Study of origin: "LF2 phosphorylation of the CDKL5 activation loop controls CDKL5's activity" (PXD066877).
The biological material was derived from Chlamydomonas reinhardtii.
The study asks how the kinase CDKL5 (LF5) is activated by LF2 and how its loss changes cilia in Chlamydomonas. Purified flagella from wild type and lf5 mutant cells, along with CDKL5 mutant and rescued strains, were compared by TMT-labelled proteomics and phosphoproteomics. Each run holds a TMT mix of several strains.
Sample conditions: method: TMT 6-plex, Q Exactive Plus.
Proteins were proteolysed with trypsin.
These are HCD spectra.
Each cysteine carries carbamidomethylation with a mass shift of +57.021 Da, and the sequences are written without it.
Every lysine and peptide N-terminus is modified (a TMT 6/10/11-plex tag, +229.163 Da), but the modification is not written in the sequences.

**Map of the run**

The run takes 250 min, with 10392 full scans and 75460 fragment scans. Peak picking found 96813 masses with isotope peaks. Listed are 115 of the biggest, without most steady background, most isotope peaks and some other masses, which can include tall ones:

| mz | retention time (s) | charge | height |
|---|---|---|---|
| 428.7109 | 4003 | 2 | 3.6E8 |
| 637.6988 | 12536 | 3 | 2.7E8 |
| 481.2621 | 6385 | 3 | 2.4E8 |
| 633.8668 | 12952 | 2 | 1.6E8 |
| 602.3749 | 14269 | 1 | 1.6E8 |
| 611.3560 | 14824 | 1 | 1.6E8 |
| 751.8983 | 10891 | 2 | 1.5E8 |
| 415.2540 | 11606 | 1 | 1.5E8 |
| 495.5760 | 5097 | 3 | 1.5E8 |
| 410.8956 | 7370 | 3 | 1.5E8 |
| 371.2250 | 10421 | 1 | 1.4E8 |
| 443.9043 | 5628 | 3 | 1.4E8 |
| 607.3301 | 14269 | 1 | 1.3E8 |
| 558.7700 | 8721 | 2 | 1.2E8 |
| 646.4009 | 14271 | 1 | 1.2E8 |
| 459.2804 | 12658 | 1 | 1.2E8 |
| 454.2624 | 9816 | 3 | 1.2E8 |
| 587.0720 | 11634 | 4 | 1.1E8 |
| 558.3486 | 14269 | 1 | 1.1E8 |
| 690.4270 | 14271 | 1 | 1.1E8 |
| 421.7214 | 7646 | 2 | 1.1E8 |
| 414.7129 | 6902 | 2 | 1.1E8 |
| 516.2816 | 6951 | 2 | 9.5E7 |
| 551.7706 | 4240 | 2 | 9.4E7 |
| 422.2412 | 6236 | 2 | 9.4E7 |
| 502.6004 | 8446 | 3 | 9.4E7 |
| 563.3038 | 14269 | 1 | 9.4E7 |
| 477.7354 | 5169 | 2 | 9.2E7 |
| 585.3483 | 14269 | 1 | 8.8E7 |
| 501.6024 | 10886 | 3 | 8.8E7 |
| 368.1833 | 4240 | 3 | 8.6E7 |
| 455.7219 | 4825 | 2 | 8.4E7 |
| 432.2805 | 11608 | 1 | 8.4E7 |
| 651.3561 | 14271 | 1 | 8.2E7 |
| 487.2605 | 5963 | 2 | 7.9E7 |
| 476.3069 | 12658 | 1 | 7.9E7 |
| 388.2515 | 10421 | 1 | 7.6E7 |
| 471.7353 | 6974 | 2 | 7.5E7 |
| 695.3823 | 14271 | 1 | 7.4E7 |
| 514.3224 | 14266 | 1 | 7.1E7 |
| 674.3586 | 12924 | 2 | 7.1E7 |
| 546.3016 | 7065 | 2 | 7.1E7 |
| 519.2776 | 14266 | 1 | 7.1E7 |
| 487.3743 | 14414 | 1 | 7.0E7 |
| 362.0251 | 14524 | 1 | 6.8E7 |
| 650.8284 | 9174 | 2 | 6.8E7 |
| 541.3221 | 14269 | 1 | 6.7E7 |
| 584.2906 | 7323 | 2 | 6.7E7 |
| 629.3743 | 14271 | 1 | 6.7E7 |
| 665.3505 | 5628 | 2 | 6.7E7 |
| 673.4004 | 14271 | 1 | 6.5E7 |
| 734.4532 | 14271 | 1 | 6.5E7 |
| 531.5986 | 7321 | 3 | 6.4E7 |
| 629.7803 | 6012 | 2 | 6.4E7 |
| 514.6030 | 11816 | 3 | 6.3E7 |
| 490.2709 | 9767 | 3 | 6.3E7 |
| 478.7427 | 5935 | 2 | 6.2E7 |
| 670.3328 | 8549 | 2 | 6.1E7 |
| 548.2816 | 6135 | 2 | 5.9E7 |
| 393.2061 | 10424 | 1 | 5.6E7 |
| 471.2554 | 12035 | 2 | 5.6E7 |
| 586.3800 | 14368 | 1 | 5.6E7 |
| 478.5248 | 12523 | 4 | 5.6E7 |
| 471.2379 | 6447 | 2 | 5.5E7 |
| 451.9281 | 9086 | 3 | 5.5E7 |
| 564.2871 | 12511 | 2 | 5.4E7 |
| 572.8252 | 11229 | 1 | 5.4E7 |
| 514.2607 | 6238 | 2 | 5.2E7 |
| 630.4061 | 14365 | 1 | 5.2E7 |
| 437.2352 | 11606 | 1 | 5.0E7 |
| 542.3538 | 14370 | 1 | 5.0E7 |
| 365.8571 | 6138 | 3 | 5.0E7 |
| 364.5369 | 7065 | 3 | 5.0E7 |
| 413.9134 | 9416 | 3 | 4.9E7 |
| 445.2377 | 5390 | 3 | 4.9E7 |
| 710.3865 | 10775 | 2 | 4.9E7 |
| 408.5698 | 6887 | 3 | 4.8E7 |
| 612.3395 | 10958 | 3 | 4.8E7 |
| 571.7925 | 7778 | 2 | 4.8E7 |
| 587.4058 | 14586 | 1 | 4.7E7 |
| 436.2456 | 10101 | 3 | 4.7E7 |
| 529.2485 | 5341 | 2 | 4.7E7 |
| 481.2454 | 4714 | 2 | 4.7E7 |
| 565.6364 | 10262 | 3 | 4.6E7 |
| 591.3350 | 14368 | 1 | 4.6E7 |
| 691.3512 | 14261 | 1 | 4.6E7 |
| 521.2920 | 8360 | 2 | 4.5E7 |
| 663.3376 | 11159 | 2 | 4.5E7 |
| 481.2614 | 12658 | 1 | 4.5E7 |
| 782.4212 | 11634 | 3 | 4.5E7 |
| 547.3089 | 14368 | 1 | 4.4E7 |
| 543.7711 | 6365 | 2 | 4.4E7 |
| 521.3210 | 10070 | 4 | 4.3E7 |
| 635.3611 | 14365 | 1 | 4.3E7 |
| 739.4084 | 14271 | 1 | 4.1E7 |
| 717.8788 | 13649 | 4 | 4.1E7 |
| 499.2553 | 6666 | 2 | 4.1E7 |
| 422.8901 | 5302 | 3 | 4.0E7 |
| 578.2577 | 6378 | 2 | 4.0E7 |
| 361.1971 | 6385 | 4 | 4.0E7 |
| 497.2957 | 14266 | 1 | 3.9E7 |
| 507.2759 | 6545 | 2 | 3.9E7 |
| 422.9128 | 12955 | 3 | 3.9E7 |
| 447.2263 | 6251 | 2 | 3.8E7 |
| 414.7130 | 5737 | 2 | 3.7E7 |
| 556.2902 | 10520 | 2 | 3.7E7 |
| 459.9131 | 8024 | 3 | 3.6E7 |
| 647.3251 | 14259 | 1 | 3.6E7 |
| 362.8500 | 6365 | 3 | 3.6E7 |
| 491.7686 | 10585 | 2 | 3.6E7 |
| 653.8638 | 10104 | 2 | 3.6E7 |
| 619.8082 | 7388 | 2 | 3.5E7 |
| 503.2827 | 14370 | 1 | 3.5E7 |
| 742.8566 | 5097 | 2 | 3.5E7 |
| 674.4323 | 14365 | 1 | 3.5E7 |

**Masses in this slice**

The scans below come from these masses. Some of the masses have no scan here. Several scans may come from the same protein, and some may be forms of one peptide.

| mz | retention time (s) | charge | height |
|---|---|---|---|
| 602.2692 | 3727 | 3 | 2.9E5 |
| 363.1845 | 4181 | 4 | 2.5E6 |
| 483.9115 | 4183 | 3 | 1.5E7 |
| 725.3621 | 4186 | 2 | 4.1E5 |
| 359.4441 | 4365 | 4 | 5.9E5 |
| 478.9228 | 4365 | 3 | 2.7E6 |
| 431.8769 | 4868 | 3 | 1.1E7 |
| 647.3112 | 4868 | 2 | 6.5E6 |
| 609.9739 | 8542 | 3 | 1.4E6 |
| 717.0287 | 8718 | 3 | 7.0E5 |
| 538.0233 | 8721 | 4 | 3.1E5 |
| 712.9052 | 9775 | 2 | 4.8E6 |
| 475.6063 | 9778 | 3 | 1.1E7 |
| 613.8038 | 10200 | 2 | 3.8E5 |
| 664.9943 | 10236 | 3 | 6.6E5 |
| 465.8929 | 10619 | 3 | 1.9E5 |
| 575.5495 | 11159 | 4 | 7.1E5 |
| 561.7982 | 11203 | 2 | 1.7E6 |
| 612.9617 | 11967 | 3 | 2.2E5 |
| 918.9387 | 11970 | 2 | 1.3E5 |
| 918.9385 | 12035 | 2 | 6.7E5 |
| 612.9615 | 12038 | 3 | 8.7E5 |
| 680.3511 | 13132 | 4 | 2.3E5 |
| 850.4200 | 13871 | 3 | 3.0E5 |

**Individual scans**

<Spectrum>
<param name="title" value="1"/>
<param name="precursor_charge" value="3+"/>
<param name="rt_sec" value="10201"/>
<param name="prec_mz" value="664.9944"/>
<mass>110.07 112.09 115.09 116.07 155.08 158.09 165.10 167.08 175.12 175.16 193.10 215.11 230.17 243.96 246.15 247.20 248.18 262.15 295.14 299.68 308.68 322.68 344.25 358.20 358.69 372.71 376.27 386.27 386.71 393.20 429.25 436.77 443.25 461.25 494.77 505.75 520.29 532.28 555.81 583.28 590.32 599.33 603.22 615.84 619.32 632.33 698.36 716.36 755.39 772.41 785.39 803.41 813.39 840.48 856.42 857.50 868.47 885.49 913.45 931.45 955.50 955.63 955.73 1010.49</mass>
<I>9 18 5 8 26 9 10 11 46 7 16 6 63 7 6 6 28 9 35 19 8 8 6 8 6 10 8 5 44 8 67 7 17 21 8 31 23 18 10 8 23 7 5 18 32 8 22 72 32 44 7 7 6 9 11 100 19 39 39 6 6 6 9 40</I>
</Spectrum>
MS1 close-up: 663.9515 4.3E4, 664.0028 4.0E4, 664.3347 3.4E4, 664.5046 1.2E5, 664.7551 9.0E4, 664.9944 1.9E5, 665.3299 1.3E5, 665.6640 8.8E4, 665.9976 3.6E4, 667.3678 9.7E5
Match: REEAGLPGAS[+79.9663]PSATNAR [99%]
From: Fibrocystin-L (CHLRE_07g340450v5, A0A2K3DKH4)
Peak identities: 857.50 a6, 716.36 y7, 230.17 whole tag, 175.12 y1, 386.71 b5²⁺, 772.41 b5, 1010.49 y11-H3PO4, 885.49 b6, 913.45 y10-H3PO4, 755.39 b5-NH3, 619.32 y6, 505.75 y11-H3PO4²⁺, 155.08 internal PG, 590.32 b10-H3PO4²⁺, 520.29 b8²⁺, 698.36 b4-NH3, 461.25 y4, 868.47 b6-NH3, 532.28 y5, 112.09 R-NH3 immonium, 443.25 b6²⁺, 856.42 y9-H3PO4, 555.81 b9²⁺, 158.09 y1-NH3, 393.20 y8-H3PO4²⁺, 322.68 b3²⁺, 358.20 b4²⁺, 632.33 precursor-H3PO4³⁺, 785.39 y8-H3PO4, 246.15 y2, 358.69 y7²⁺, 386.27 b1

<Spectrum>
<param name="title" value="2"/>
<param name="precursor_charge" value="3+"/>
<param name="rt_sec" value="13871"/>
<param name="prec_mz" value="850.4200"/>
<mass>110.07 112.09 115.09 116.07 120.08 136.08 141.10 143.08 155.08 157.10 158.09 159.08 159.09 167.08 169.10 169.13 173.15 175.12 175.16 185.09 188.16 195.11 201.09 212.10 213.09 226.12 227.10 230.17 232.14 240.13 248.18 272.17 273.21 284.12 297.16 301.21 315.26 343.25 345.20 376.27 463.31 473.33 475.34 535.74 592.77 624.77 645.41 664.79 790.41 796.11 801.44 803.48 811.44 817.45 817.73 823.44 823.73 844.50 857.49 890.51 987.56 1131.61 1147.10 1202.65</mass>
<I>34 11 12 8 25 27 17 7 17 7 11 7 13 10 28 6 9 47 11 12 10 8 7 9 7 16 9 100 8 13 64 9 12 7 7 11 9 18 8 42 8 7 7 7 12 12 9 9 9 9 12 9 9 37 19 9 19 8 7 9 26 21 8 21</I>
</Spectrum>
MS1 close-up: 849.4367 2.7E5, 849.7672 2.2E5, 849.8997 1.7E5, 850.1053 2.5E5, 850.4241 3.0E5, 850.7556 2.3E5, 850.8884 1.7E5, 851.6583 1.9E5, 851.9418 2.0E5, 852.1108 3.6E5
Match: RSFT[+79.9663]AM[+15.9949]DNVAGSPSGTPLFIR [55%]; else RS[+79.9663]FTAM[+15.9949]DNVAGSPSGTPLFIR [35%]
From: Fibrocystin-L (CHLRE_07g340450v5, A0A2K3DKH4)
Peak identities for the first candidate: 230.17 whole tag, 175.12 y1, 987.56 y9, 120.08 F immonium, 1202.65 y12, 1131.61 y11, 624.77 b8²⁺, 112.09 R-NH3 immonium, 158.09 y1-NH3, 645.41 y5, 890.51 y8, 803.48 y7

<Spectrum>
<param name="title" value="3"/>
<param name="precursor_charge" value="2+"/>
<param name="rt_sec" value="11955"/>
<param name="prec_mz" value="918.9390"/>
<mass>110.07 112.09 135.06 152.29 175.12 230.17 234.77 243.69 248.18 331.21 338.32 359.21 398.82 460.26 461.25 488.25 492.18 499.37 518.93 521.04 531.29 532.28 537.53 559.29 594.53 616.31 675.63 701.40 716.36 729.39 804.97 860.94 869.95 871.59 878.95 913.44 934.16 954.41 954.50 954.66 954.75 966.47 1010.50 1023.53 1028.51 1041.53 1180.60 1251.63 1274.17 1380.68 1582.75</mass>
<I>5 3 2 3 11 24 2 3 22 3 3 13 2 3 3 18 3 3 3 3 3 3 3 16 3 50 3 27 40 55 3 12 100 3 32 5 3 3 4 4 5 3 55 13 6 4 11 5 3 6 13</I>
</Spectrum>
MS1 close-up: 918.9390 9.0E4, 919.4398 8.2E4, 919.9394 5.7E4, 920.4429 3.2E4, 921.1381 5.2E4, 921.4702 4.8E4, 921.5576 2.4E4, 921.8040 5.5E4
Relative to scan 1, the neutral mass is about 156.10 Da lighter. The peaks in common include scan 1's y1, y4, y5 and y7. Moved by the same mass: scan 1's b5 to 616.31 (b4 here), b6 to 729.39 (b5 here).
Match: EEAGLPGAS[+79.9663]PSATNAR [95%]
From: Fibrocystin-L (CHLRE_07g340450v5, A0A2K3DKH4)
Peak identities: 869.95 precursor-H3PO4²⁺, 729.39 b5, 1010.50 y11-H3PO4, 616.31 b4, 716.36 y7, 701.40 a5, 230.17 whole tag, 488.25 b2, 559.29 b3, 359.21 b1, 1023.53 b9-H3PO4, 175.12 y1, 1180.60 y13-H3PO4, 1380.68 y15-H3PO4, 1251.63 y14-H3PO4, 913.44 y10-H3PO4, 954.50 b8, 531.29 a3, 112.09 R-NH3 immonium, 532.28 y5, 460.26 a2, 461.25 y4, 331.21 a1

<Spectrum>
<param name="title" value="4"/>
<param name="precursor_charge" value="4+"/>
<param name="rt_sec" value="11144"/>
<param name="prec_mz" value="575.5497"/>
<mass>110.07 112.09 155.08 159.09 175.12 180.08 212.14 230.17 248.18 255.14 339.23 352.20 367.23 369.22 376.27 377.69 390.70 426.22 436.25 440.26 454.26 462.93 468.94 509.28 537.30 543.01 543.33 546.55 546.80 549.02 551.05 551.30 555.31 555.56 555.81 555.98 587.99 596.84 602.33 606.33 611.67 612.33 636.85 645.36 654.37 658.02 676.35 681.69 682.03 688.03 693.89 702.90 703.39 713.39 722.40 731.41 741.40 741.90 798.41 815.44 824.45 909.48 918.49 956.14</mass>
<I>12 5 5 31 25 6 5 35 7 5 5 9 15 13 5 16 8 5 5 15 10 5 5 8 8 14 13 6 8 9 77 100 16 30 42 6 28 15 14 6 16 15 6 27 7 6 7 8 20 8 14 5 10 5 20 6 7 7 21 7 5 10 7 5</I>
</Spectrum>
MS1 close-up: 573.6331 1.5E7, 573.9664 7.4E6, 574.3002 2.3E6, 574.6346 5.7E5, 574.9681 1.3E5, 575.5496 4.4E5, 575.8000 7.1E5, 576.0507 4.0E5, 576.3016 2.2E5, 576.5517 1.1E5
Match: HSTWGPPPRPRPPS[+79.9663]APPR [99%]
From: Uncharacterized protein (CHLRE_08g358561v5, A0A2K3DGA2)
Peak identities: 551.30 precursor-H3PO4⁴⁺ 13C, 551.05 precursor-H3PO4⁴⁺, 230.17 whole tag, 159.09 W immonium, 175.12 y1, 798.41 b5, 555.31 b3, 367.23 b1, 440.26 y4, 369.22 y3, 110.07 H immonium, 454.26 b2, 703.39 y7-H3PO4, 352.20 y3-NH3, 390.70 b5-H2O²⁺, 509.28 y5-H3PO4, 537.30 b3-H2O, 606.33 y6-H3PO4, 112.09 R-NH3 immonium, 339.23 a1, 255.14 y2-NH3, 436.25 b2-H2O

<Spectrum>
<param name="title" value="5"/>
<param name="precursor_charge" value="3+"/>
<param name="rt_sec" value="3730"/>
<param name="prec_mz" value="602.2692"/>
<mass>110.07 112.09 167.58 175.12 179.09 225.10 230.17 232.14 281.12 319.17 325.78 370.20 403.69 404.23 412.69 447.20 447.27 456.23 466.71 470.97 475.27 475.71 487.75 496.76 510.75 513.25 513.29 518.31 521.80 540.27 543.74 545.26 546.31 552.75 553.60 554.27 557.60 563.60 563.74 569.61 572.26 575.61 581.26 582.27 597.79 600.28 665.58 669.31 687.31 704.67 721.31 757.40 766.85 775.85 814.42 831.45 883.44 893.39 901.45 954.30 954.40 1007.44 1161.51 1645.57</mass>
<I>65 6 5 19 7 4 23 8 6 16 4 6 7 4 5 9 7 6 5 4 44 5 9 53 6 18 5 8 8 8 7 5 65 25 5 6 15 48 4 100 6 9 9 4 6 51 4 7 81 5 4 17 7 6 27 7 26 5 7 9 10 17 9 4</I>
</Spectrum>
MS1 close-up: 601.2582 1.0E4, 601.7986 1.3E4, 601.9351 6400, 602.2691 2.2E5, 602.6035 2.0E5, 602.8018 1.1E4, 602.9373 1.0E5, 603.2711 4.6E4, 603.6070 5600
Match: SSAAGPGGS[+79.9663]HSSGHSGR [80%]; else SSAAGPGGSHS[+79.9663]SGHSGR [20%]
From: Fibrocystin-L (CHLRE_07g340450v5, A0A2K3DKH4)
Peak identities for the first candidate: 569.61 precursor-H3PO4³⁺, 687.31 y7, 546.31 b4, 110.07 H immonium, 600.28 y6, 475.27 b3, 814.42 b8, 883.44 b9-H3PO4, 552.75 y12-H3PO4²⁺, 230.17 whole tag, 175.12 y1, 513.25 y5, 1007.44 y11-H3PO4, 757.40 b7, 319.17 y3, 581.26 y13-H3PO4²⁺, 1161.51 y13-H3PO4, 447.20 y9-H3PO4²⁺, 232.14 y2, 518.31 a4, 766.85 b16-H3PO4²⁺, 447.27 a3, 403.69 y8-H2O²⁺, 669.31 y7-H2O, 510.75 b10-H3PO4²⁺, 554.27 b11-H3PO4²⁺, 597.79 b12-H3PO4²⁺, 456.23 y4, 112.09 R-NH3 immonium, 893.39 y9-H3PO4, 412.69 y8²⁺, 475.71 y10-H3PO4²⁺, 582.27 y6-H2O, 225.10 internal HS, 404.23 b2

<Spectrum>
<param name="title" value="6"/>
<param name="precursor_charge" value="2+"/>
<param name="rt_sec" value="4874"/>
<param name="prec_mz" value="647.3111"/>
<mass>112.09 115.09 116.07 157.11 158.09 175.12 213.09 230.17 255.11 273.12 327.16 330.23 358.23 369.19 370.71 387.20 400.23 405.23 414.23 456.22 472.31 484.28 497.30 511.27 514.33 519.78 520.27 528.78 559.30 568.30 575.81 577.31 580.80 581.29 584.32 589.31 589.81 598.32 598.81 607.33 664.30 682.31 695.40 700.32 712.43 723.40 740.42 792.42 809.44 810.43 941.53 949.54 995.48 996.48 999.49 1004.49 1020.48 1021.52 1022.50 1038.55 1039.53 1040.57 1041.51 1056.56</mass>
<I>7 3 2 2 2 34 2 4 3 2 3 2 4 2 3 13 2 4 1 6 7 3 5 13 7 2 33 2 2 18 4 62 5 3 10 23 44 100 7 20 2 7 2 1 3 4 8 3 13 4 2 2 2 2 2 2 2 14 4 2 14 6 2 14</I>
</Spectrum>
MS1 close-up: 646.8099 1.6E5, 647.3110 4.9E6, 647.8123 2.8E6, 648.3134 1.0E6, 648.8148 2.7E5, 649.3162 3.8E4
Match: QRPES[+79.9663]PDR [99%]
From: Uncharacterized protein (CHLRE_08g358561v5, A0A2K3DGA2)
Peak identities: 598.32 precursor-H3PO4²⁺, 175.12 y1, 1021.52 b7-H3PO4, 387.20 y3, 809.44 b5-H3PO4, 511.27 b7-H3PO4²⁺, 740.42 b4, 112.09 R-NH3 immonium, 514.33 b2, 682.31 y6-H3PO4, 456.22 y4-H3PO4, 497.30 b2-NH3, 230.17 whole tag, 405.23 b5-H3PO4²⁺, 358.23 b1, 723.40 b4-NH3, 712.43 a4, 370.71 b4²⁺, 330.23 a1, 369.19 y3-H2O, 157.11 y1-H2O, 213.09 internal PD, 158.09 y1-NH3, 273.12 y2-NH3

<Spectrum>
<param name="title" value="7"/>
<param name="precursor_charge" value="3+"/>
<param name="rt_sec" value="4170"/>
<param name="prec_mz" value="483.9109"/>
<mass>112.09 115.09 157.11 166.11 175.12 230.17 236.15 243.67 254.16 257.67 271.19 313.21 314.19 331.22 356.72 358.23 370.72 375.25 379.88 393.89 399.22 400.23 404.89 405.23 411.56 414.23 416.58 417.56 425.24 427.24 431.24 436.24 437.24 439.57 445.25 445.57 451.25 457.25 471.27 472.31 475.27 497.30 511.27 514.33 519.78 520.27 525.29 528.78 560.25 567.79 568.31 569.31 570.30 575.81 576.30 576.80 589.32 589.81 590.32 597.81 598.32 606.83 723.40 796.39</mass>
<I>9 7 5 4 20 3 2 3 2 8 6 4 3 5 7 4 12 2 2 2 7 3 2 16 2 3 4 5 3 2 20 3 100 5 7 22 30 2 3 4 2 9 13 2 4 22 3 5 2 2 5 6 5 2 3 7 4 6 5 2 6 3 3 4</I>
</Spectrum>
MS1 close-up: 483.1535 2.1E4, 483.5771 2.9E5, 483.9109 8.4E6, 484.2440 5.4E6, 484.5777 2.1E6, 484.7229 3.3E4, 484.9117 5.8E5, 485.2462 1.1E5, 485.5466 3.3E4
Against scan 6, the neutral mass is about 156.10 Da heavier. Recurring here: scan 6's b1, b2, b4²⁺ and y1.
Match: QRPES[+79.9663]PDRR [99%]
From: Uncharacterized protein (CHLRE_08g358561v5, A0A2K3DGA2)
Peak identities: 451.25 precursor-H3PO4³⁺, 175.12 y1, 405.23 b5-H3PO4²⁺, 511.27 b7-H3PO4²⁺, 370.72 b4²⁺, 497.30 b2-NH3, 112.09 R-NH3 immonium, 257.67 b2²⁺, 331.22 y2, 157.11 y1-H2O, 358.23 b1, 313.21 y2-H2O, 166.11 y2²⁺, 589.32 b8-H3PO4²⁺, 230.17 whole tag, 723.40 b4-NH3, 314.19 y2-NH3, 525.29 y4-H2O, 560.25 b7²⁺, 514.33 b2

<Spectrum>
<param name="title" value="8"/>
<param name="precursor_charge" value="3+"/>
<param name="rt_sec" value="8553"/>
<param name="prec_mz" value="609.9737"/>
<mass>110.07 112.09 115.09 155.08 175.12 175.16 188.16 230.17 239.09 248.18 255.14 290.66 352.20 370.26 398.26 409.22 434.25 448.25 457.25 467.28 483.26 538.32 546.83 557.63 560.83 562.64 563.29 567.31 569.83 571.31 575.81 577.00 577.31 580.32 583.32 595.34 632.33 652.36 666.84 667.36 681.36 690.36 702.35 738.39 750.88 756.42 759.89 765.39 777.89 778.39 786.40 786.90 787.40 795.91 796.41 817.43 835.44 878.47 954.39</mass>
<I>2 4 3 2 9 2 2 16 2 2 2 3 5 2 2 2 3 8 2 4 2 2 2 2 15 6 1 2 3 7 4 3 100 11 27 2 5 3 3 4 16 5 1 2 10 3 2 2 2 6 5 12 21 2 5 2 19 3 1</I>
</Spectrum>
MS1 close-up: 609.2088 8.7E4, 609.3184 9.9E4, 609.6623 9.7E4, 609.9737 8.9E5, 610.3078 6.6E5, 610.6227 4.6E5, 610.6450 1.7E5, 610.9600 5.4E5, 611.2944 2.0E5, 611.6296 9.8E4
Match: PAS[+79.9663]AGGSRPGTPGGPPR [99%]
From: Fibrocystin-L (CHLRE_07g340450v5, A0A2K3DKH4)
Peak identities: 577.31 precursor-H3PO4³⁺, 835.44 y9, 230.17 whole tag, 580.32 y6, 175.12 y1, 448.25 b8-H3PO4²⁺, 632.33 y14²⁺, 352.20 y3-NH3, 575.81 b11-H3PO4²⁺, 112.09 R-NH3 immonium, 467.28 b3-H3PO4, 290.66 y6²⁺, 652.36 b6-H3PO4, 666.84 y15-H3PO4²⁺, 738.39 y8, 255.14 y2-NH3, 398.26 b2, 155.08 internal PG, 595.34 b5-H3PO4, 483.26 y5, 538.32 b4-H3PO4, 817.43 y9-H2O, 409.22 y4-NH3, 370.26 a2, 702.35 y16-H3PO4²⁺, 563.29 y6-NH3

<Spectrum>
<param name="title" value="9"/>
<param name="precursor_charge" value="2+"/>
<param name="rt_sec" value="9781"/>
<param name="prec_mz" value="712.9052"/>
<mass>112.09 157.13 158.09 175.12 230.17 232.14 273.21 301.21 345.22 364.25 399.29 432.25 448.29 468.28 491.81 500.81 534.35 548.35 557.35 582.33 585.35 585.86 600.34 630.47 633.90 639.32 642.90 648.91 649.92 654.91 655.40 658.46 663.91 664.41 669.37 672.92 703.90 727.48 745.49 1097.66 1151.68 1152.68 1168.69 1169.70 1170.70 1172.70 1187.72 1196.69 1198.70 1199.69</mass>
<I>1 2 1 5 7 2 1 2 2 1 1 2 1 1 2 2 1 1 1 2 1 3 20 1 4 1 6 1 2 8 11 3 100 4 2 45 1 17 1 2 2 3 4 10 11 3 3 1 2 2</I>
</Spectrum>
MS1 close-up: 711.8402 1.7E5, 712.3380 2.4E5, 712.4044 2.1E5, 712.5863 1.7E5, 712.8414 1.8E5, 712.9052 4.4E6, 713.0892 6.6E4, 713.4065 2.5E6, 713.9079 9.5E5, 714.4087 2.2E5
Match: AKS[+79.9663]PASLGR [99%]
From: Fibrocystin-L (CHLRE_07g340450v5, A0A2K3DKH4)
Peak identities: 663.91 precursor-H3PO4²⁺, 600.34 y6, 727.48 b3-H3PO4, 230.17 whole tag, 175.12 y1, 658.46 b2, 432.25 y4, 345.22 y3, 301.21 b1, 232.14 y2, 491.81 b6-H3PO4²⁺, 582.33 y6-H2O, 669.37 y7-H3PO4, 548.35 b7-H3PO4²⁺, 112.09 R-NH3 immonium, 448.29 b5-H3PO4²⁺, 630.47 a2, 273.21 a1, 158.09 y1-NH3, 703.90 precursor-H2O²⁺

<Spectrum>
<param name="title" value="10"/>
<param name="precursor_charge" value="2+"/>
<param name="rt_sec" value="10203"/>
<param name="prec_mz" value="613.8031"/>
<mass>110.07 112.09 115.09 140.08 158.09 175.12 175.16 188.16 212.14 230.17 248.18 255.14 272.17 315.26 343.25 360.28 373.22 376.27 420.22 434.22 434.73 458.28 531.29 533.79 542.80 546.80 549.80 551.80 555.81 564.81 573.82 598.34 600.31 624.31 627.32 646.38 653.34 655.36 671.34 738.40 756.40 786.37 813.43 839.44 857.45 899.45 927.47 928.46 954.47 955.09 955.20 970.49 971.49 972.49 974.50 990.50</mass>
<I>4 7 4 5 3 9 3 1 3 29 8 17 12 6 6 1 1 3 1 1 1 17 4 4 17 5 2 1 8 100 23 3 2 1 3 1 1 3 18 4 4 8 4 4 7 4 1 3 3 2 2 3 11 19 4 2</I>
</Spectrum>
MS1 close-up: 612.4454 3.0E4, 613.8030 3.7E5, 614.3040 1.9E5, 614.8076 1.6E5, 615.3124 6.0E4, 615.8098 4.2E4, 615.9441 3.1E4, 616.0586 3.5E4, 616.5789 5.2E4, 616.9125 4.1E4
Match: IDAS[+79.9663]GTTPR [98%]
From: Fibrocystin-L (CHLRE_07g340450v5, A0A2K3DKH4)
Peak identities: 564.81 precursor-H3PO4²⁺, 230.17 whole tag, 671.34 y7-H3PO4, 458.28 b2, 255.14 y2-NH3, 272.17 y2, 175.12 y1, 786.37 y8-H3PO4, 857.45 b7-H3PO4, 112.09 R-NH3 immonium, 315.26 a1, 343.25 b1, 531.29 y5, 756.40 b6-H3PO4, 598.34 b4-H3PO4, 158.09 y1-NH3, 655.36 b5-H3PO4, 600.31 y6-H3PO4, 373.22 y3

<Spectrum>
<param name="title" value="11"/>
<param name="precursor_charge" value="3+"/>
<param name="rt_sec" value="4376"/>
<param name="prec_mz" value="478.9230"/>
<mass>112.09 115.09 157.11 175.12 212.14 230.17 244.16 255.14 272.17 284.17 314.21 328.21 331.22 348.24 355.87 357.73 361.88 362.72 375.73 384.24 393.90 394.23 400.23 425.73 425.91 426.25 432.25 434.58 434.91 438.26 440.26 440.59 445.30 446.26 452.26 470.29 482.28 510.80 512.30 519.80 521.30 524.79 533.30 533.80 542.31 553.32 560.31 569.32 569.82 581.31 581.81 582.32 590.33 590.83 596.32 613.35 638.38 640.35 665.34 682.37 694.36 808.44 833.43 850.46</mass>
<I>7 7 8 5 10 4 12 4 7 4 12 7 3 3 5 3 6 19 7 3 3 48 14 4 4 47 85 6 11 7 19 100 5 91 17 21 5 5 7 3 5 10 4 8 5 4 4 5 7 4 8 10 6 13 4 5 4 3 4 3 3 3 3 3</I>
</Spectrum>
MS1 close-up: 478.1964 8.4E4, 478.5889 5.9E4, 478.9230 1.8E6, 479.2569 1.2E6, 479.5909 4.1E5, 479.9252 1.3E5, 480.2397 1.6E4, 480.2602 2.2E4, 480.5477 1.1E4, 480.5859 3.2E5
Match: TRPAS[+79.9663]AGGRPR [99%]
From: Uncharacterized protein (CHLRE_03g180900v5, A0A2K3DXR2)
Peak identities: 446.26 precursor-H3PO4³⁺, 470.29 b2-NH3, 362.72 b5-H3PO4²⁺, 244.16 b2²⁺, 157.11 y1-H2O, 112.09 R-NH3 immonium, 328.21 b4²⁺, 272.17 y2, 175.12 y1, 613.35 y6, 542.31 y5, 425.73 y9-H3PO4²⁺, 255.14 y2-NH3, 533.30 b9-H3PO4²⁺, 230.17 whole tag, 284.17 b3-NH3²⁺, 596.32 y6-NH3, 638.38 b4-NH3, 682.37 y7-H3PO4, 850.46 y9-H3PO4, 331.22 b1

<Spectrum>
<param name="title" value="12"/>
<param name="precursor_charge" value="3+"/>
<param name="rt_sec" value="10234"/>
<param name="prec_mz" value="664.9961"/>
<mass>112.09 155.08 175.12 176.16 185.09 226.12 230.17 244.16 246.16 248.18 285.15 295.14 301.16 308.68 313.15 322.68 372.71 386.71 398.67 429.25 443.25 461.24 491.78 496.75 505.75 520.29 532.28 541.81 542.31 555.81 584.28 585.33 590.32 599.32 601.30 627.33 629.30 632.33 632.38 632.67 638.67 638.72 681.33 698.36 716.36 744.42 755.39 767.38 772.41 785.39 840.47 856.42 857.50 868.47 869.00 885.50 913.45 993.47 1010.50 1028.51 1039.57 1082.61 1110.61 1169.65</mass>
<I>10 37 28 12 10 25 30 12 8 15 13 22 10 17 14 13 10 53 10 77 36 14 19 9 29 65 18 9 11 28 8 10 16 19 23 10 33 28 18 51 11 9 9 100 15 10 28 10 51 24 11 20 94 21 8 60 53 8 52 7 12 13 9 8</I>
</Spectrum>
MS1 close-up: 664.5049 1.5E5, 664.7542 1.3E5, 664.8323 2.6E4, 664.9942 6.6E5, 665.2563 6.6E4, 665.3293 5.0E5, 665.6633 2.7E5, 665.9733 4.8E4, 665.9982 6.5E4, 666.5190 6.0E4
Same precursor as scan 1. A modification may sit on another residue here, which would move the fragments between the two sites. Recurring here: that scan's b6, b6²⁺, b8²⁺, b9²⁺, y1, y2, y4 and y5.
Match: REEAGLPGASPS[+79.9663]ATNAR [80%]; else REEAGLPGAS[+79.9663]PSATNAR [20%]
From: Fibrocystin-L (CHLRE_07g340450v5, A0A2K3DKH4)
Peak identities for the first candidate: 857.50 a6, 520.29 b8²⁺, 885.50 b6, 913.45 y10-H3PO4, 386.71 b5²⁺, 1010.50 y11-H3PO4, 632.67 precursor-H3PO4³⁺ 13C, 772.41 b5, 155.08 internal PG, 443.25 b6²⁺, 230.17 whole tag, 505.75 y11-H3PO4²⁺, 175.12 y1, 632.33 precursor-H3PO4³⁺, 755.39 b5-NH3, 555.81 b9²⁺, 226.12 internal PGA, 785.39 y8-H3PO4, 601.30 y6-H3PO4, 868.47 b6-NH3, 856.42 y9-H3PO4, 599.32 b10²⁺, 491.78 b7²⁺, 532.28 y5, 590.32 b10-H2O²⁺, 313.15 internal PGAS, 461.24 y4, 322.68 b3²⁺, 1082.61 a9, 1039.57 b8, 185.09 internal SP, 744.42 a5, 301.16 y6-H3PO4²⁺, 112.09 R-NH3 immonium, 627.33 b3-NH3, 398.67 y7²⁺, 1110.61 b9, 246.16 y2

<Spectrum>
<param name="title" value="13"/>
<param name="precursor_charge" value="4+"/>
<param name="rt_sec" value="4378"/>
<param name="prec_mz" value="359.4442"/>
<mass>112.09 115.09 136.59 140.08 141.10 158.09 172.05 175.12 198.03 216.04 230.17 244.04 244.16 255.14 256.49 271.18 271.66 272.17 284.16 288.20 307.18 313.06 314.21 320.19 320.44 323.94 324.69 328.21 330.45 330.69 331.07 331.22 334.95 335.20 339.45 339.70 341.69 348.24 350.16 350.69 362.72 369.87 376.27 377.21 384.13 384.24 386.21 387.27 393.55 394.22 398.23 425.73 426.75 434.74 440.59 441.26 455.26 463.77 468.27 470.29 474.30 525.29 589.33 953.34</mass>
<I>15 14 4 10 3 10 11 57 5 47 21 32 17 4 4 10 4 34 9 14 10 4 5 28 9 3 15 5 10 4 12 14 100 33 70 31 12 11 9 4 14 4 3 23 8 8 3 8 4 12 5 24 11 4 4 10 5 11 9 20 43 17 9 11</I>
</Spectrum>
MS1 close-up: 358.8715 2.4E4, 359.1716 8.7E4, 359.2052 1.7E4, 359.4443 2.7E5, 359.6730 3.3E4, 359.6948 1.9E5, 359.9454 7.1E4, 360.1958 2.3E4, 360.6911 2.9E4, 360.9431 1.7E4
Same neutral mass as scan 11, in a different charge state and at about the same time. Recurring here: scan 11's b1, b2²⁺, b4²⁺, y1 and y2.
Match: TRPAS[+79.9663]AGGRPR [99%]
From: Uncharacterized protein (CHLRE_03g180900v5, A0A2K3DXR2)
Peak identities: 334.95 precursor-H3PO4⁴⁺, 175.12 y1, 272.17 y2, 335.20 precursor-H3PO4⁴⁺ 13C, 425.73 y9-H3PO4²⁺, 377.21 y8-H3PO4²⁺, 230.17 whole tag, 470.29 b2-NH3, 525.29 y5-NH3, 244.16 b2²⁺, 112.09 R-NH3 immonium, 331.22 b1, 362.72 b5-H3PO4²⁺, 341.69 y7-H3PO4²⁺, 426.75 b7-H3PO4²⁺, 158.09 y1-NH3, 307.18 y6²⁺, 468.27 y4-NH3, 398.23 b6-H3PO4²⁺, 328.21 b4²⁺, 455.26 b8-H3PO4²⁺, 271.66 y5²⁺, 136.59 y2²⁺, 255.14 y2-NH3

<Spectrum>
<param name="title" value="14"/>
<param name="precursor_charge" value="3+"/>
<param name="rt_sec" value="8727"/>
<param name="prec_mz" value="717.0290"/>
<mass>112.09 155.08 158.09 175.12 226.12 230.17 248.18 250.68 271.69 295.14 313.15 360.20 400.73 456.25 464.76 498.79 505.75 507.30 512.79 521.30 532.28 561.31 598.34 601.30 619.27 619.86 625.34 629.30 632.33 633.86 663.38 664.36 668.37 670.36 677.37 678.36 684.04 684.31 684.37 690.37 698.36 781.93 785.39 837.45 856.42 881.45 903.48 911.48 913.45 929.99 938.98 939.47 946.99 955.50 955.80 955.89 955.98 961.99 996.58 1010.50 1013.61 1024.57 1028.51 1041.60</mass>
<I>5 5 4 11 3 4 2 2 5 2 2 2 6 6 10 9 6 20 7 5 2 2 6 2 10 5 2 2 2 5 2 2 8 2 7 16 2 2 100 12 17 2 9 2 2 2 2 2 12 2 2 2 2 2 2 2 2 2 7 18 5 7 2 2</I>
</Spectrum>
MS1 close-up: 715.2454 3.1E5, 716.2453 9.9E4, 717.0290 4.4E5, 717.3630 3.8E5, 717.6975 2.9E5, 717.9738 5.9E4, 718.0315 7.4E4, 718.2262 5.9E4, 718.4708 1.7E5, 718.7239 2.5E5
Compared with scan 1, this peptide measures about 156.10 Da heavier. The peaks in common include that scan's y1 and y5. Moved by the same mass, divided by the ion's charge: that scan's b3²⁺ to 400.73 (b4²⁺ here), b5²⁺ to 464.76 (b6²⁺ here), b6 to 1041.60 (b7 here), b6²⁺ to 521.30 (b7²⁺ here), b8²⁺ to 598.34 (b9²⁺ here).
Match: RREEAGLPGASPS[+79.9663]ATNAR [85%]; else RREEAGLPGASPSAT[+79.9663]NAR [5%]; else RREEAGLPGAS[+79.9663]PSATNAR [5%]
From: Fibrocystin-L (CHLRE_07g340450v5, A0A2K3DKH4)
Peak identities for the first candidate: 684.37 precursor-H3PO4³⁺, 1010.50 y11-H3PO4, 698.36 y7-H3PO4, 913.45 y10-H3PO4, 175.12 y1, 464.76 b6²⁺, 785.39 y8-H3PO4, 668.37 b11-H2O²⁺, 1024.57 b7-NH3, 677.37 b11²⁺, 512.79 b7-NH3²⁺, 505.75 y11-H3PO4²⁺, 456.25 b6-NH3²⁺, 400.73 b4²⁺, 598.34 b9²⁺, 112.09 R-NH3 immonium, 271.69 b2²⁺, 633.86 b10²⁺, 521.30 b7²⁺, 1013.61 a7, 155.08 internal PG, 230.17 whole tag, 158.09 y1-NH3, 226.12 internal PGA, 903.48 b16-H3PO4²⁺, 601.30 y6-H3PO4, 856.42 y9-H3PO4, 532.28 y5, 625.34 b10-NH3²⁺, 360.20 y3, 1041.60 b7, 911.48 b6-NH3, 313.15 internal PGAS, 561.31 b8-NH3²⁺

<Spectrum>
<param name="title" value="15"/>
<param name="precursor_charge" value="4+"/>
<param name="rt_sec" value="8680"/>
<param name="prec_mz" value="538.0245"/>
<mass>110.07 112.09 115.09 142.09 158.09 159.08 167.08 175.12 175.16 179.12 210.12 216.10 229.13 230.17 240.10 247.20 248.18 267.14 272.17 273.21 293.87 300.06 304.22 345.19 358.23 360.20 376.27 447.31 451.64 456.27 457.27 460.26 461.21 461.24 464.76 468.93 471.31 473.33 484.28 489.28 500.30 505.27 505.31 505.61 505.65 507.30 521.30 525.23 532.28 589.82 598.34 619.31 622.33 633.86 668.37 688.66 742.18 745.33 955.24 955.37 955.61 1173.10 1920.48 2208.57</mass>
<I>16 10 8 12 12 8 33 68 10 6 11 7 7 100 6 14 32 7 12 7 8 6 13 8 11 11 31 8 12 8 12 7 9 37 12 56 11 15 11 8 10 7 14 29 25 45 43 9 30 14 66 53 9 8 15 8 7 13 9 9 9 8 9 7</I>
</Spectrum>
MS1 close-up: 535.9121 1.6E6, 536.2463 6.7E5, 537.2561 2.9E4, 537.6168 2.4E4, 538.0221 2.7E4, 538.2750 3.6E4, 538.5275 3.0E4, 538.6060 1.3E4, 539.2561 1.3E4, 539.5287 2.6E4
Same neutral mass as scan 14, in a different charge state. A modification may sit on another residue here, which would move the fragments between the two sites. Shared peaks include scan 14's b6²⁺, b7²⁺, b9²⁺, b10²⁺, y1, y3 and y5.
Match: RREEAGLPGAS[+79.9663]PSATNAR [98%]
From: Fibrocystin-L (CHLRE_07g340450v5, A0A2K3DKH4)
Peak identities: 230.17 whole tag, 175.12 y1, 598.34 b9²⁺, 619.31 y6, 521.30 b7²⁺, 461.24 y4, 532.28 y5, 668.37 b11-H3PO4²⁺, 589.82 b9-NH3²⁺, 158.09 y1-NH3, 464.76 b6²⁺, 360.20 y3, 112.09 R-NH3 immonium, 633.86 b10²⁺, 229.13 y2-NH3

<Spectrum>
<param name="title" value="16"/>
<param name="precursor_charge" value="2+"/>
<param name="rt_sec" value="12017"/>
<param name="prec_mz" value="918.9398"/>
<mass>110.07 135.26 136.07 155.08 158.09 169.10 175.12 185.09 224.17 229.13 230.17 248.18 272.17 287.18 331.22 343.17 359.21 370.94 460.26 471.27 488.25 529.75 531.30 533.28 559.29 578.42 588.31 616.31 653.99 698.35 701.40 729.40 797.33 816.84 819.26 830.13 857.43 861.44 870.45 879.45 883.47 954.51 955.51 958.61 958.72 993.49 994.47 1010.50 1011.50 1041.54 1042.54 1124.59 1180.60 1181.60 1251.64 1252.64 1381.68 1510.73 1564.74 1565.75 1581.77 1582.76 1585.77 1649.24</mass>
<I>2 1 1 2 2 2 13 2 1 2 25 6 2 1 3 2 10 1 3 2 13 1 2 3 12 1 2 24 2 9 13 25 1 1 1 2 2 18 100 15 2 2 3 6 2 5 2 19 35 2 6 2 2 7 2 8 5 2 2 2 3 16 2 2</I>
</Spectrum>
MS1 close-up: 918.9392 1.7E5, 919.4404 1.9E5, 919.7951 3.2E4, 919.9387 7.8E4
The same precursor as scan 3. A modification may sit on another residue here, which would move the fragments between the two sites. The peaks in common include that scan's b1, b2, b3, b4, b5, b8 and y1.
Match: EEAGLPGASPS[+79.9663]ATNAR [55%]; else EEAGLPGASPSAT[+79.9663]NAR [45%]
From: Fibrocystin-L (CHLRE_07g340450v5, A0A2K3DKH4)
Peak identities for the first candidate: 729.40 b5, 230.17 whole tag, 616.31 b4, 1010.50 y11-H3PO4, 175.12 y1, 701.40 a5, 488.25 b2, 559.29 b3, 359.21 b1, 698.35 y7-H3PO4, 460.26 a2, 331.22 a1, 1041.54 b9, 229.13 y2-NH3, 1251.64 y14-H3PO4, 1180.60 y13-H3PO4, 883.47 b7, 588.31 a4, 343.17 y3-NH3, 954.51 b8, 158.09 y1-NH3, 531.30 a3

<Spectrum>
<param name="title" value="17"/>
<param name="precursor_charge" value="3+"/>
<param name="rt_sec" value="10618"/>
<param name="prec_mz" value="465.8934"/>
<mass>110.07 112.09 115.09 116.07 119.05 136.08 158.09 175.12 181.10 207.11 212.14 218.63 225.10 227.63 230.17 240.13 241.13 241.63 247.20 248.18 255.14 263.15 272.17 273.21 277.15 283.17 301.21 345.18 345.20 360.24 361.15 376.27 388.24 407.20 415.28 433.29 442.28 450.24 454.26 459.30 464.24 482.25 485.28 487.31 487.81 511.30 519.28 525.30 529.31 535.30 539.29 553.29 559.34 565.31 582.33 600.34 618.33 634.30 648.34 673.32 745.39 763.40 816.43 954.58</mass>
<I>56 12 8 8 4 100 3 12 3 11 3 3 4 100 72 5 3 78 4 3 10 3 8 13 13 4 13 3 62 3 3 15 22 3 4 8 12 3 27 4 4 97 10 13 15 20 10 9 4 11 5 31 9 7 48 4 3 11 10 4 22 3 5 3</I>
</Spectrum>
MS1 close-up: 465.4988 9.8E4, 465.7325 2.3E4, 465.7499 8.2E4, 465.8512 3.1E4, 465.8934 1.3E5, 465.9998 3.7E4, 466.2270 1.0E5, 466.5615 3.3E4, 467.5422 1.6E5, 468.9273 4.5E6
Match: DHAYAS[+79.9663]GIRP [98%]
From: Uncharacterized protein (CHLRE_08g358561v5, A0A2K3DGA2)
Peak identities: 136.08 Y immonium, 482.25 b2, 241.63 b2²⁺, 230.17 whole tag, 345.20 b1, 110.07 H immonium, 582.33 y6-H3PO4, 553.29 b3, 454.26 a2, 745.39 y7-H3PO4, 511.30 y5-H3PO4, 277.15 b3²⁺, 112.09 R-NH3 immonium, 442.28 y4, 255.14 y2-NH3, 525.30 a3, 272.17 y2, 116.07 y1, 816.43 y8-H3PO4, 464.24 b2-H2O

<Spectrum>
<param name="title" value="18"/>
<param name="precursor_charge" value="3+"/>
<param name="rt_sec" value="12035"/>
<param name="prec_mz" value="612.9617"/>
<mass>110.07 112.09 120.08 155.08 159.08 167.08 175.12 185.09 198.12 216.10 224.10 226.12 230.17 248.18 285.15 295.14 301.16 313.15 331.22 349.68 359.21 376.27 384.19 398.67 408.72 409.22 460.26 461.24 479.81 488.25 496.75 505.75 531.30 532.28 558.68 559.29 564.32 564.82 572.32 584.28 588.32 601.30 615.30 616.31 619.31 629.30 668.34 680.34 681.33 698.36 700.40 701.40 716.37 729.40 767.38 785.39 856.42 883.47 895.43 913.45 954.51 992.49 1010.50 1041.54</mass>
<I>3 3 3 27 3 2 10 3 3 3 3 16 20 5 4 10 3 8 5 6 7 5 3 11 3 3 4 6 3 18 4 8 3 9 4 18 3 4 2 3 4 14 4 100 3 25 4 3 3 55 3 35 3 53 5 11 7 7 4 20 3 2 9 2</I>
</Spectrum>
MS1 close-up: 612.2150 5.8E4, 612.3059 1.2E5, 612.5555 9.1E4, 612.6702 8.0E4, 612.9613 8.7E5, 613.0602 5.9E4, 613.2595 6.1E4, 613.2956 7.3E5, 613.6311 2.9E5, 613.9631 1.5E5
The same neutral mass as scan 3, in a different charge state. A modification may sit on another residue here, which would move the fragments between the two sites. Recurring here: that scan's b2, b3, b4, b5, b8, y1, y4 and y5.
Match: EEAGLPGASPS[+79.9663]ATNAR [98%]
From: Fibrocystin-L (CHLRE_07g340450v5, A0A2K3DKH4)
Peak identities: 616.31 b4, 698.36 y7-H3PO4, 729.40 b5, 701.40 a5, 155.08 internal PG, 913.45 y10-H3PO4, 230.17 whole tag, 559.29 b3, 488.25 b2, 226.12 internal PGA, 601.30 y6-H3PO4, 785.39 y8-H3PO4, 398.67 y7²⁺, 175.12 y1, 532.28 y5, 1010.50 y11-H3PO4, 313.15 internal PGAS, 505.75 y11-H3PO4²⁺, 359.21 b1, 856.42 y9-H3PO4, 883.47 b7, 461.24 y4, 349.68 y7-H3PO4²⁺, 331.22 a1, 588.32 a4, 460.26 a2, 216.10 internal TN, 159.08 internal AS, 112.09 R-NH3 immonium, 531.30 a3, 185.09 internal SP, 954.51 b8, 301.16 y6-H3PO4²⁺, 167.08 internal SP-H2O, 1041.54 b9

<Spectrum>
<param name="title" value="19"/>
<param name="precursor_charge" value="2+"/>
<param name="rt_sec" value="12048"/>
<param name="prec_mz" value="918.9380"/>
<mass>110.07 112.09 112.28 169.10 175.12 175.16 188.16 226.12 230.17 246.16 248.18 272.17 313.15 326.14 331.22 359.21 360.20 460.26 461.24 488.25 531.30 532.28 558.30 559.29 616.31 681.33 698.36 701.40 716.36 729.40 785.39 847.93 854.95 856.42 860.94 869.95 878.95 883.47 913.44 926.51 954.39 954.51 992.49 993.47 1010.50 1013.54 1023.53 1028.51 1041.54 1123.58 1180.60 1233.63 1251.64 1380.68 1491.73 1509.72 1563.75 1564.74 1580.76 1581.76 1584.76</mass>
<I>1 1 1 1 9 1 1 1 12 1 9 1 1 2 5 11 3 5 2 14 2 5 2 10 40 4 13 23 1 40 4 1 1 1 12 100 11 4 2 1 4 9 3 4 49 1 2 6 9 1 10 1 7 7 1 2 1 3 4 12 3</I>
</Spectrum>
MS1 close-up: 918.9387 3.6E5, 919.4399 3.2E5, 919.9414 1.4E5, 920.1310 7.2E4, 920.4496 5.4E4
Same neutral mass as scan 18, in a different charge state and at about the same time. The peaks in common include that scan's b4, b5, b7, b8, b9, y1, y4 and y5.
Match: EEAGLPGASPS[+79.9663]ATNAR [75%]; else EEAGLPGAS[+79.9663]PSATNAR [20%]
From: Fibrocystin-L (CHLRE_07g340450v5, A0A2K3DKH4)
Peak identities for the first candidate: 869.95 precursor-H3PO4²⁺, 1010.50 y11-H3PO4, 616.31 b4, 729.40 b5, 701.40 a5, 488.25 b2, 698.36 y7-H3PO4, 230.17 whole tag, 359.21 b1, 559.29 b3, 1180.60 y13-H3PO4, 175.12 y1, 1041.54 b9, 954.51 b8, 1251.64 y14-H3PO4, 1380.68 y15-H3PO4, 532.28 y5, 460.26 a2, 331.22 a1, 954.39 y9, 785.39 y8-H3PO4, 883.47 b7, 360.20 y3, 1023.53 b9-H2O, 531.30 a3, 461.24 y4, 913.44 y10-H3PO4, 1123.58 y12-H3PO4, 926.51 a8, 246.16 y2, 1013.54 a9, 856.42 y9-H3PO4, 112.09 R-NH3 immonium, 313.15 internal PGAS, 226.12 internal PGA

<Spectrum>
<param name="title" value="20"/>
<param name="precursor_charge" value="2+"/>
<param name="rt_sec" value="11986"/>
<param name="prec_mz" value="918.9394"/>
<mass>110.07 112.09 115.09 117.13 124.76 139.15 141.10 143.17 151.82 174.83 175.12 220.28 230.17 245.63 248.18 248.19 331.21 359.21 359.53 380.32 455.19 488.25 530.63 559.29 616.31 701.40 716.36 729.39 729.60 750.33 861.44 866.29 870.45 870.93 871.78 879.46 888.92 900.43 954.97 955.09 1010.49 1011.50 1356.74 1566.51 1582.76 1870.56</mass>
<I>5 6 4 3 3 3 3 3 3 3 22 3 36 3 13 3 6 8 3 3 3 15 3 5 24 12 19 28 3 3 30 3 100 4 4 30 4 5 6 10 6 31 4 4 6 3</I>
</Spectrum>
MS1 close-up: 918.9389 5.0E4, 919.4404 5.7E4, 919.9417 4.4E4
The same precursor as scan 3. Recurring here: that scan's b1, b2, b3, b4, b5, y1 and y7.
Match: EEAGLPGAS[+79.9663]PSATNAR [90%]
From: Fibrocystin-L (CHLRE_07g340450v5, A0A2K3DKH4)
Peak identities: 230.17 whole tag, 729.39 b5, 616.31 b4, 175.12 y1, 716.36 y7, 488.25 b2, 701.40 a5, 359.21 b1, 1010.49 y11-H3PO4, 112.09 R-NH3 immonium, 331.21 a1, 559.29 b3

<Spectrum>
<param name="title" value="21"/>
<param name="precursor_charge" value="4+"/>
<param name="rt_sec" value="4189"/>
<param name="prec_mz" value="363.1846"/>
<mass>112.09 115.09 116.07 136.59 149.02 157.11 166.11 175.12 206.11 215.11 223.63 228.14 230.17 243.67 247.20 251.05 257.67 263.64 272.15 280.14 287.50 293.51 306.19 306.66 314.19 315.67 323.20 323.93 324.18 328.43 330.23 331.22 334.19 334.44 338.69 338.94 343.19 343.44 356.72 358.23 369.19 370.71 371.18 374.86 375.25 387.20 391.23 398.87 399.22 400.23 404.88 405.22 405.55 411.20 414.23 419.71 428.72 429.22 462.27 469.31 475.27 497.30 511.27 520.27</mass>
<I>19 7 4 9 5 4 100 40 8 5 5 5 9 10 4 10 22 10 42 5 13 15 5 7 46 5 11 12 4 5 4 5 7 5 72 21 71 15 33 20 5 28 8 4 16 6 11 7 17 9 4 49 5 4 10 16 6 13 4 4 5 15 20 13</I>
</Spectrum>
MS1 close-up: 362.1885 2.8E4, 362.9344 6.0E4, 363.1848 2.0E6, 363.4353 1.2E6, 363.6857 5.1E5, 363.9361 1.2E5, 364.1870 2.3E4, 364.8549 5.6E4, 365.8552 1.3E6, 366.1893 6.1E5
Same neutral mass as scan 7, at another charge and at about the same time. The peaks in common include that scan's b1, b2²⁺, b4²⁺, y1, y2 and y2²⁺.
Match: QRPES[+79.9663]PDRR [99%]
From: Uncharacterized protein (CHLRE_08g358561v5, A0A2K3DGA2)
Peak identities: 166.11 y2²⁺, 338.69 precursor-H3PO4⁴⁺, 405.22 b5-H3PO4²⁺, 314.19 y2-NH3, 272.15 y4²⁺, 175.12 y1, 370.71 b4²⁺, 257.67 b2²⁺, 338.94 precursor-H3PO4⁴⁺ 13C, 511.27 b7-H3PO4²⁺, 358.23 b1, 112.09 R-NH3 immonium, 419.71 y7-H3PO4²⁺, 497.30 b2-NH3, 429.22 y3-NH3, 263.64 y4-NH3²⁺, 230.17 whole tag, 371.18 y6-H3PO4²⁺, 306.66 y5-H3PO4²⁺, 306.19 b3²⁺, 331.22 y2, 223.63 y3²⁺, 215.11 y3-NH3²⁺, 369.19 internal PDR, 330.23 a1, 157.11 y1-H2O

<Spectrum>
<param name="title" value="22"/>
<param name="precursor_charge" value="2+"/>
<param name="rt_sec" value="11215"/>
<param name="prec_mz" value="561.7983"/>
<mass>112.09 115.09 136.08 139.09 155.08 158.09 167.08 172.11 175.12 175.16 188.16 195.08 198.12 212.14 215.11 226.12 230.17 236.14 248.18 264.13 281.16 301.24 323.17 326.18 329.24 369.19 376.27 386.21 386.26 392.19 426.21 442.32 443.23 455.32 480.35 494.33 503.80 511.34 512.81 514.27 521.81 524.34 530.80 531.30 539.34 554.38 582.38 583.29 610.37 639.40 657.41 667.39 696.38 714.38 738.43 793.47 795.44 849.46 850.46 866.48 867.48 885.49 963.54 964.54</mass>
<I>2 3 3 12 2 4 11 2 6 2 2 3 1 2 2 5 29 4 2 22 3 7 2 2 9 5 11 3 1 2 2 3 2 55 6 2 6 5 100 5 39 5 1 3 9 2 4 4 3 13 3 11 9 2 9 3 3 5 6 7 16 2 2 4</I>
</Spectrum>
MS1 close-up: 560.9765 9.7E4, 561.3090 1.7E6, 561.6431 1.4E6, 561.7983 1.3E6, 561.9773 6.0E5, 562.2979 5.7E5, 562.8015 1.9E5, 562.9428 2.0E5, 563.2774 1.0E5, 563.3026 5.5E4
Match: VLS[+79.9663]AGPGGR [99%]
From: Uncharacterized protein (CHLRE_03g180900v5, A0A2K3DXR2)
Peak identities: 512.81 precursor-H3PO4²⁺, 230.17 whole tag, 639.40 b5-H3PO4, 696.38 y8-H3PO4, 329.24 b1, 301.24 a1, 175.12 y1, 511.34 b3-H3PO4, 514.27 y6, 226.12 internal AGP, 369.19 y4-NH3, 582.38 b4-H3PO4, 583.29 y7-H3PO4, 158.09 y1-NH3, 442.32 b2, 793.47 b7-H3PO4, 386.21 y4, 443.23 y5, 426.21 y5-NH3, 112.09 R-NH3 immonium, 215.11 y2-NH3

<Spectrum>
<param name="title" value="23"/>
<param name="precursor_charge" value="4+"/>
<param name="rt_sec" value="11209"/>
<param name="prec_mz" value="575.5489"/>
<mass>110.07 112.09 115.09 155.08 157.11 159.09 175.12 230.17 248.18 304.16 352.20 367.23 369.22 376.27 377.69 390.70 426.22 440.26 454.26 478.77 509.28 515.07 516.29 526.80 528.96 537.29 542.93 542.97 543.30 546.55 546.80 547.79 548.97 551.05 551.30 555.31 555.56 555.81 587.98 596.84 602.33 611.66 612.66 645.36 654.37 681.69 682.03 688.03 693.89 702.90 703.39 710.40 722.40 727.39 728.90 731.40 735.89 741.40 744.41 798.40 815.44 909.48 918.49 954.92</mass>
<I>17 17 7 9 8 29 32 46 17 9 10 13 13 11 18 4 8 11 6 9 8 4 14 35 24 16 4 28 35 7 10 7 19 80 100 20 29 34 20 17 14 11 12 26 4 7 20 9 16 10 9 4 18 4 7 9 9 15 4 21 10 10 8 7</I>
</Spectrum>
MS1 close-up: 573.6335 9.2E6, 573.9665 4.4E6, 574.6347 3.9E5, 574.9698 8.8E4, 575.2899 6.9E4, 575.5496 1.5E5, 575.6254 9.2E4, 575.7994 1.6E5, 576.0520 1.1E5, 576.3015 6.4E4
Same precursor as scan 4. Shared peaks include that scan's b1, b2, b3, b5, y1, y3 and y4.
Match: HSTWGPPPRPRPPS[+79.9663]APPR [98%]
From: Uncharacterized protein (CHLRE_08g358561v5, A0A2K3DGA2)
Peak identities: 551.30 precursor-H3PO4⁴⁺ 13C, 551.05 precursor-H3PO4⁴⁺, 230.17 whole tag, 175.12 y1, 159.09 W immonium, 798.40 b5, 555.31 b3, 110.07 H immonium, 112.09 R-NH3 immonium, 537.29 b3-H2O, 369.22 y3, 367.23 b1, 440.26 y4, 352.20 y3-NH3, 478.77 y9-H3PO4²⁺, 703.39 y7-H3PO4, 157.11 y1-H2O, 509.28 y5-H3PO4, 454.26 b2, 390.70 b5-H2O²⁺

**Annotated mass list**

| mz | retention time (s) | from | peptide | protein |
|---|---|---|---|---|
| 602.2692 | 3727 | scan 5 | SSAAGPGGS[+79.9663]HSSGHSGR (site uncertain) | Fibrocystin-L (A0A2K3DKH4) |
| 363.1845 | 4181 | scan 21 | QRPES[+79.9663]PDRR | Uncharacterized protein (A0A2K3DGA2) |
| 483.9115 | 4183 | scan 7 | QRPES[+79.9663]PDRR | Uncharacterized protein (A0A2K3DGA2) |
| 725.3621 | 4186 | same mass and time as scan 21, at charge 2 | QRPES[+79.9663]PDRR | Uncharacterized protein (A0A2K3DGA2) |
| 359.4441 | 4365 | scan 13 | TRPAS[+79.9663]AGGRPR | Uncharacterized protein (A0A2K3DXR2) |
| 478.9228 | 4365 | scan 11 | TRPAS[+79.9663]AGGRPR | Uncharacterized protein (A0A2K3DXR2) |
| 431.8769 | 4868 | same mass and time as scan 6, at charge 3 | QRPES[+79.9663]PDR | Uncharacterized protein (A0A2K3DGA2) |
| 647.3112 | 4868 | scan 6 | QRPES[+79.9663]PDR | Uncharacterized protein (A0A2K3DGA2) |
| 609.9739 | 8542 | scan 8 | PAS[+79.9663]AGGSRPGTPGGPPR | Fibrocystin-L (A0A2K3DKH4) |
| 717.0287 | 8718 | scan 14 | RREEAGLPGASPS[+79.9663]ATNAR (site uncertain) | Fibrocystin-L (A0A2K3DKH4) |
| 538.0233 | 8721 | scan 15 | RREEAGLPGAS[+79.9663]PSATNAR | Fibrocystin-L (A0A2K3DKH4) |
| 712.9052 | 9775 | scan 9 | AKS[+79.9663]PASLGR | Fibrocystin-L (A0A2K3DKH4) |
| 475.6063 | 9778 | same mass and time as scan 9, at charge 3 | AKS[+79.9663]PASLGR | Fibrocystin-L (A0A2K3DKH4) |
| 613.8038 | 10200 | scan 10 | IDAS[+79.9663]GTTPR | Fibrocystin-L (A0A2K3DKH4) |
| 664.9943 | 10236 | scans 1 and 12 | REEAGLPGAS[+79.9663]PSATNAR | Fibrocystin-L (A0A2K3DKH4) |
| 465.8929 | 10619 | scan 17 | DHAYAS[+79.9663]GIRP | Uncharacterized protein (A0A2K3DGA2) |
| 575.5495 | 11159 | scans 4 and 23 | HSTWGPPPRPRPPS[+79.9663]APPR | Uncharacterized protein (A0A2K3DGA2) |
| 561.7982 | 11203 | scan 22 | VLS[+79.9663]AGPGGR | Uncharacterized protein (A0A2K3DXR2) |
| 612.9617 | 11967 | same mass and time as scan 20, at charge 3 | EEAGLPGAS[+79.9663]PSATNAR | Fibrocystin-L (A0A2K3DKH4) |
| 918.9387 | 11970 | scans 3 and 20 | EEAGLPGAS[+79.9663]PSATNAR | Fibrocystin-L (A0A2K3DKH4) |
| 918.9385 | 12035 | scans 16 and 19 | EEAGLPGASPS[+79.9663]ATNAR (site uncertain) | Fibrocystin-L (A0A2K3DKH4) |
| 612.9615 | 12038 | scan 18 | EEAGLPGASPS[+79.9663]ATNAR | Fibrocystin-L (A0A2K3DKH4) |
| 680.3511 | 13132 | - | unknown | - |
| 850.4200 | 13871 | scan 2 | RSFT[+79.9663]AM[+15.9949]DNVAGSPSGTPLFIR (site uncertain) | Fibrocystin-L (A0A2K3DKH4) |

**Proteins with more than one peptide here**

- Scans 1, 2, 3, 5, 8, 9, 10, 12, 14, 15, 16, 18, 19 and 20: 8 peptides of Fibrocystin-L (CHLRE_07g340450v5, A0A2K3DKH4). These scans cover residues 4421-4476, 4539-4564 and 4630-4638 of its 4952 residues.
- Scans 4, 6, 7, 17, 21 and 23: 4 peptides of Uncharacterized protein (CHLRE_08g358561v5, A0A2K3DGA2). These scans cover residues 123-149 and 244-253 of its 253 residues.
- Scans 11, 13 and 22: 2 peptides of Uncharacterized protein (CHLRE_03g180900v5, A0A2K3DXR2). These scans cover residues 25-35 and 108-116 of its 646 residues.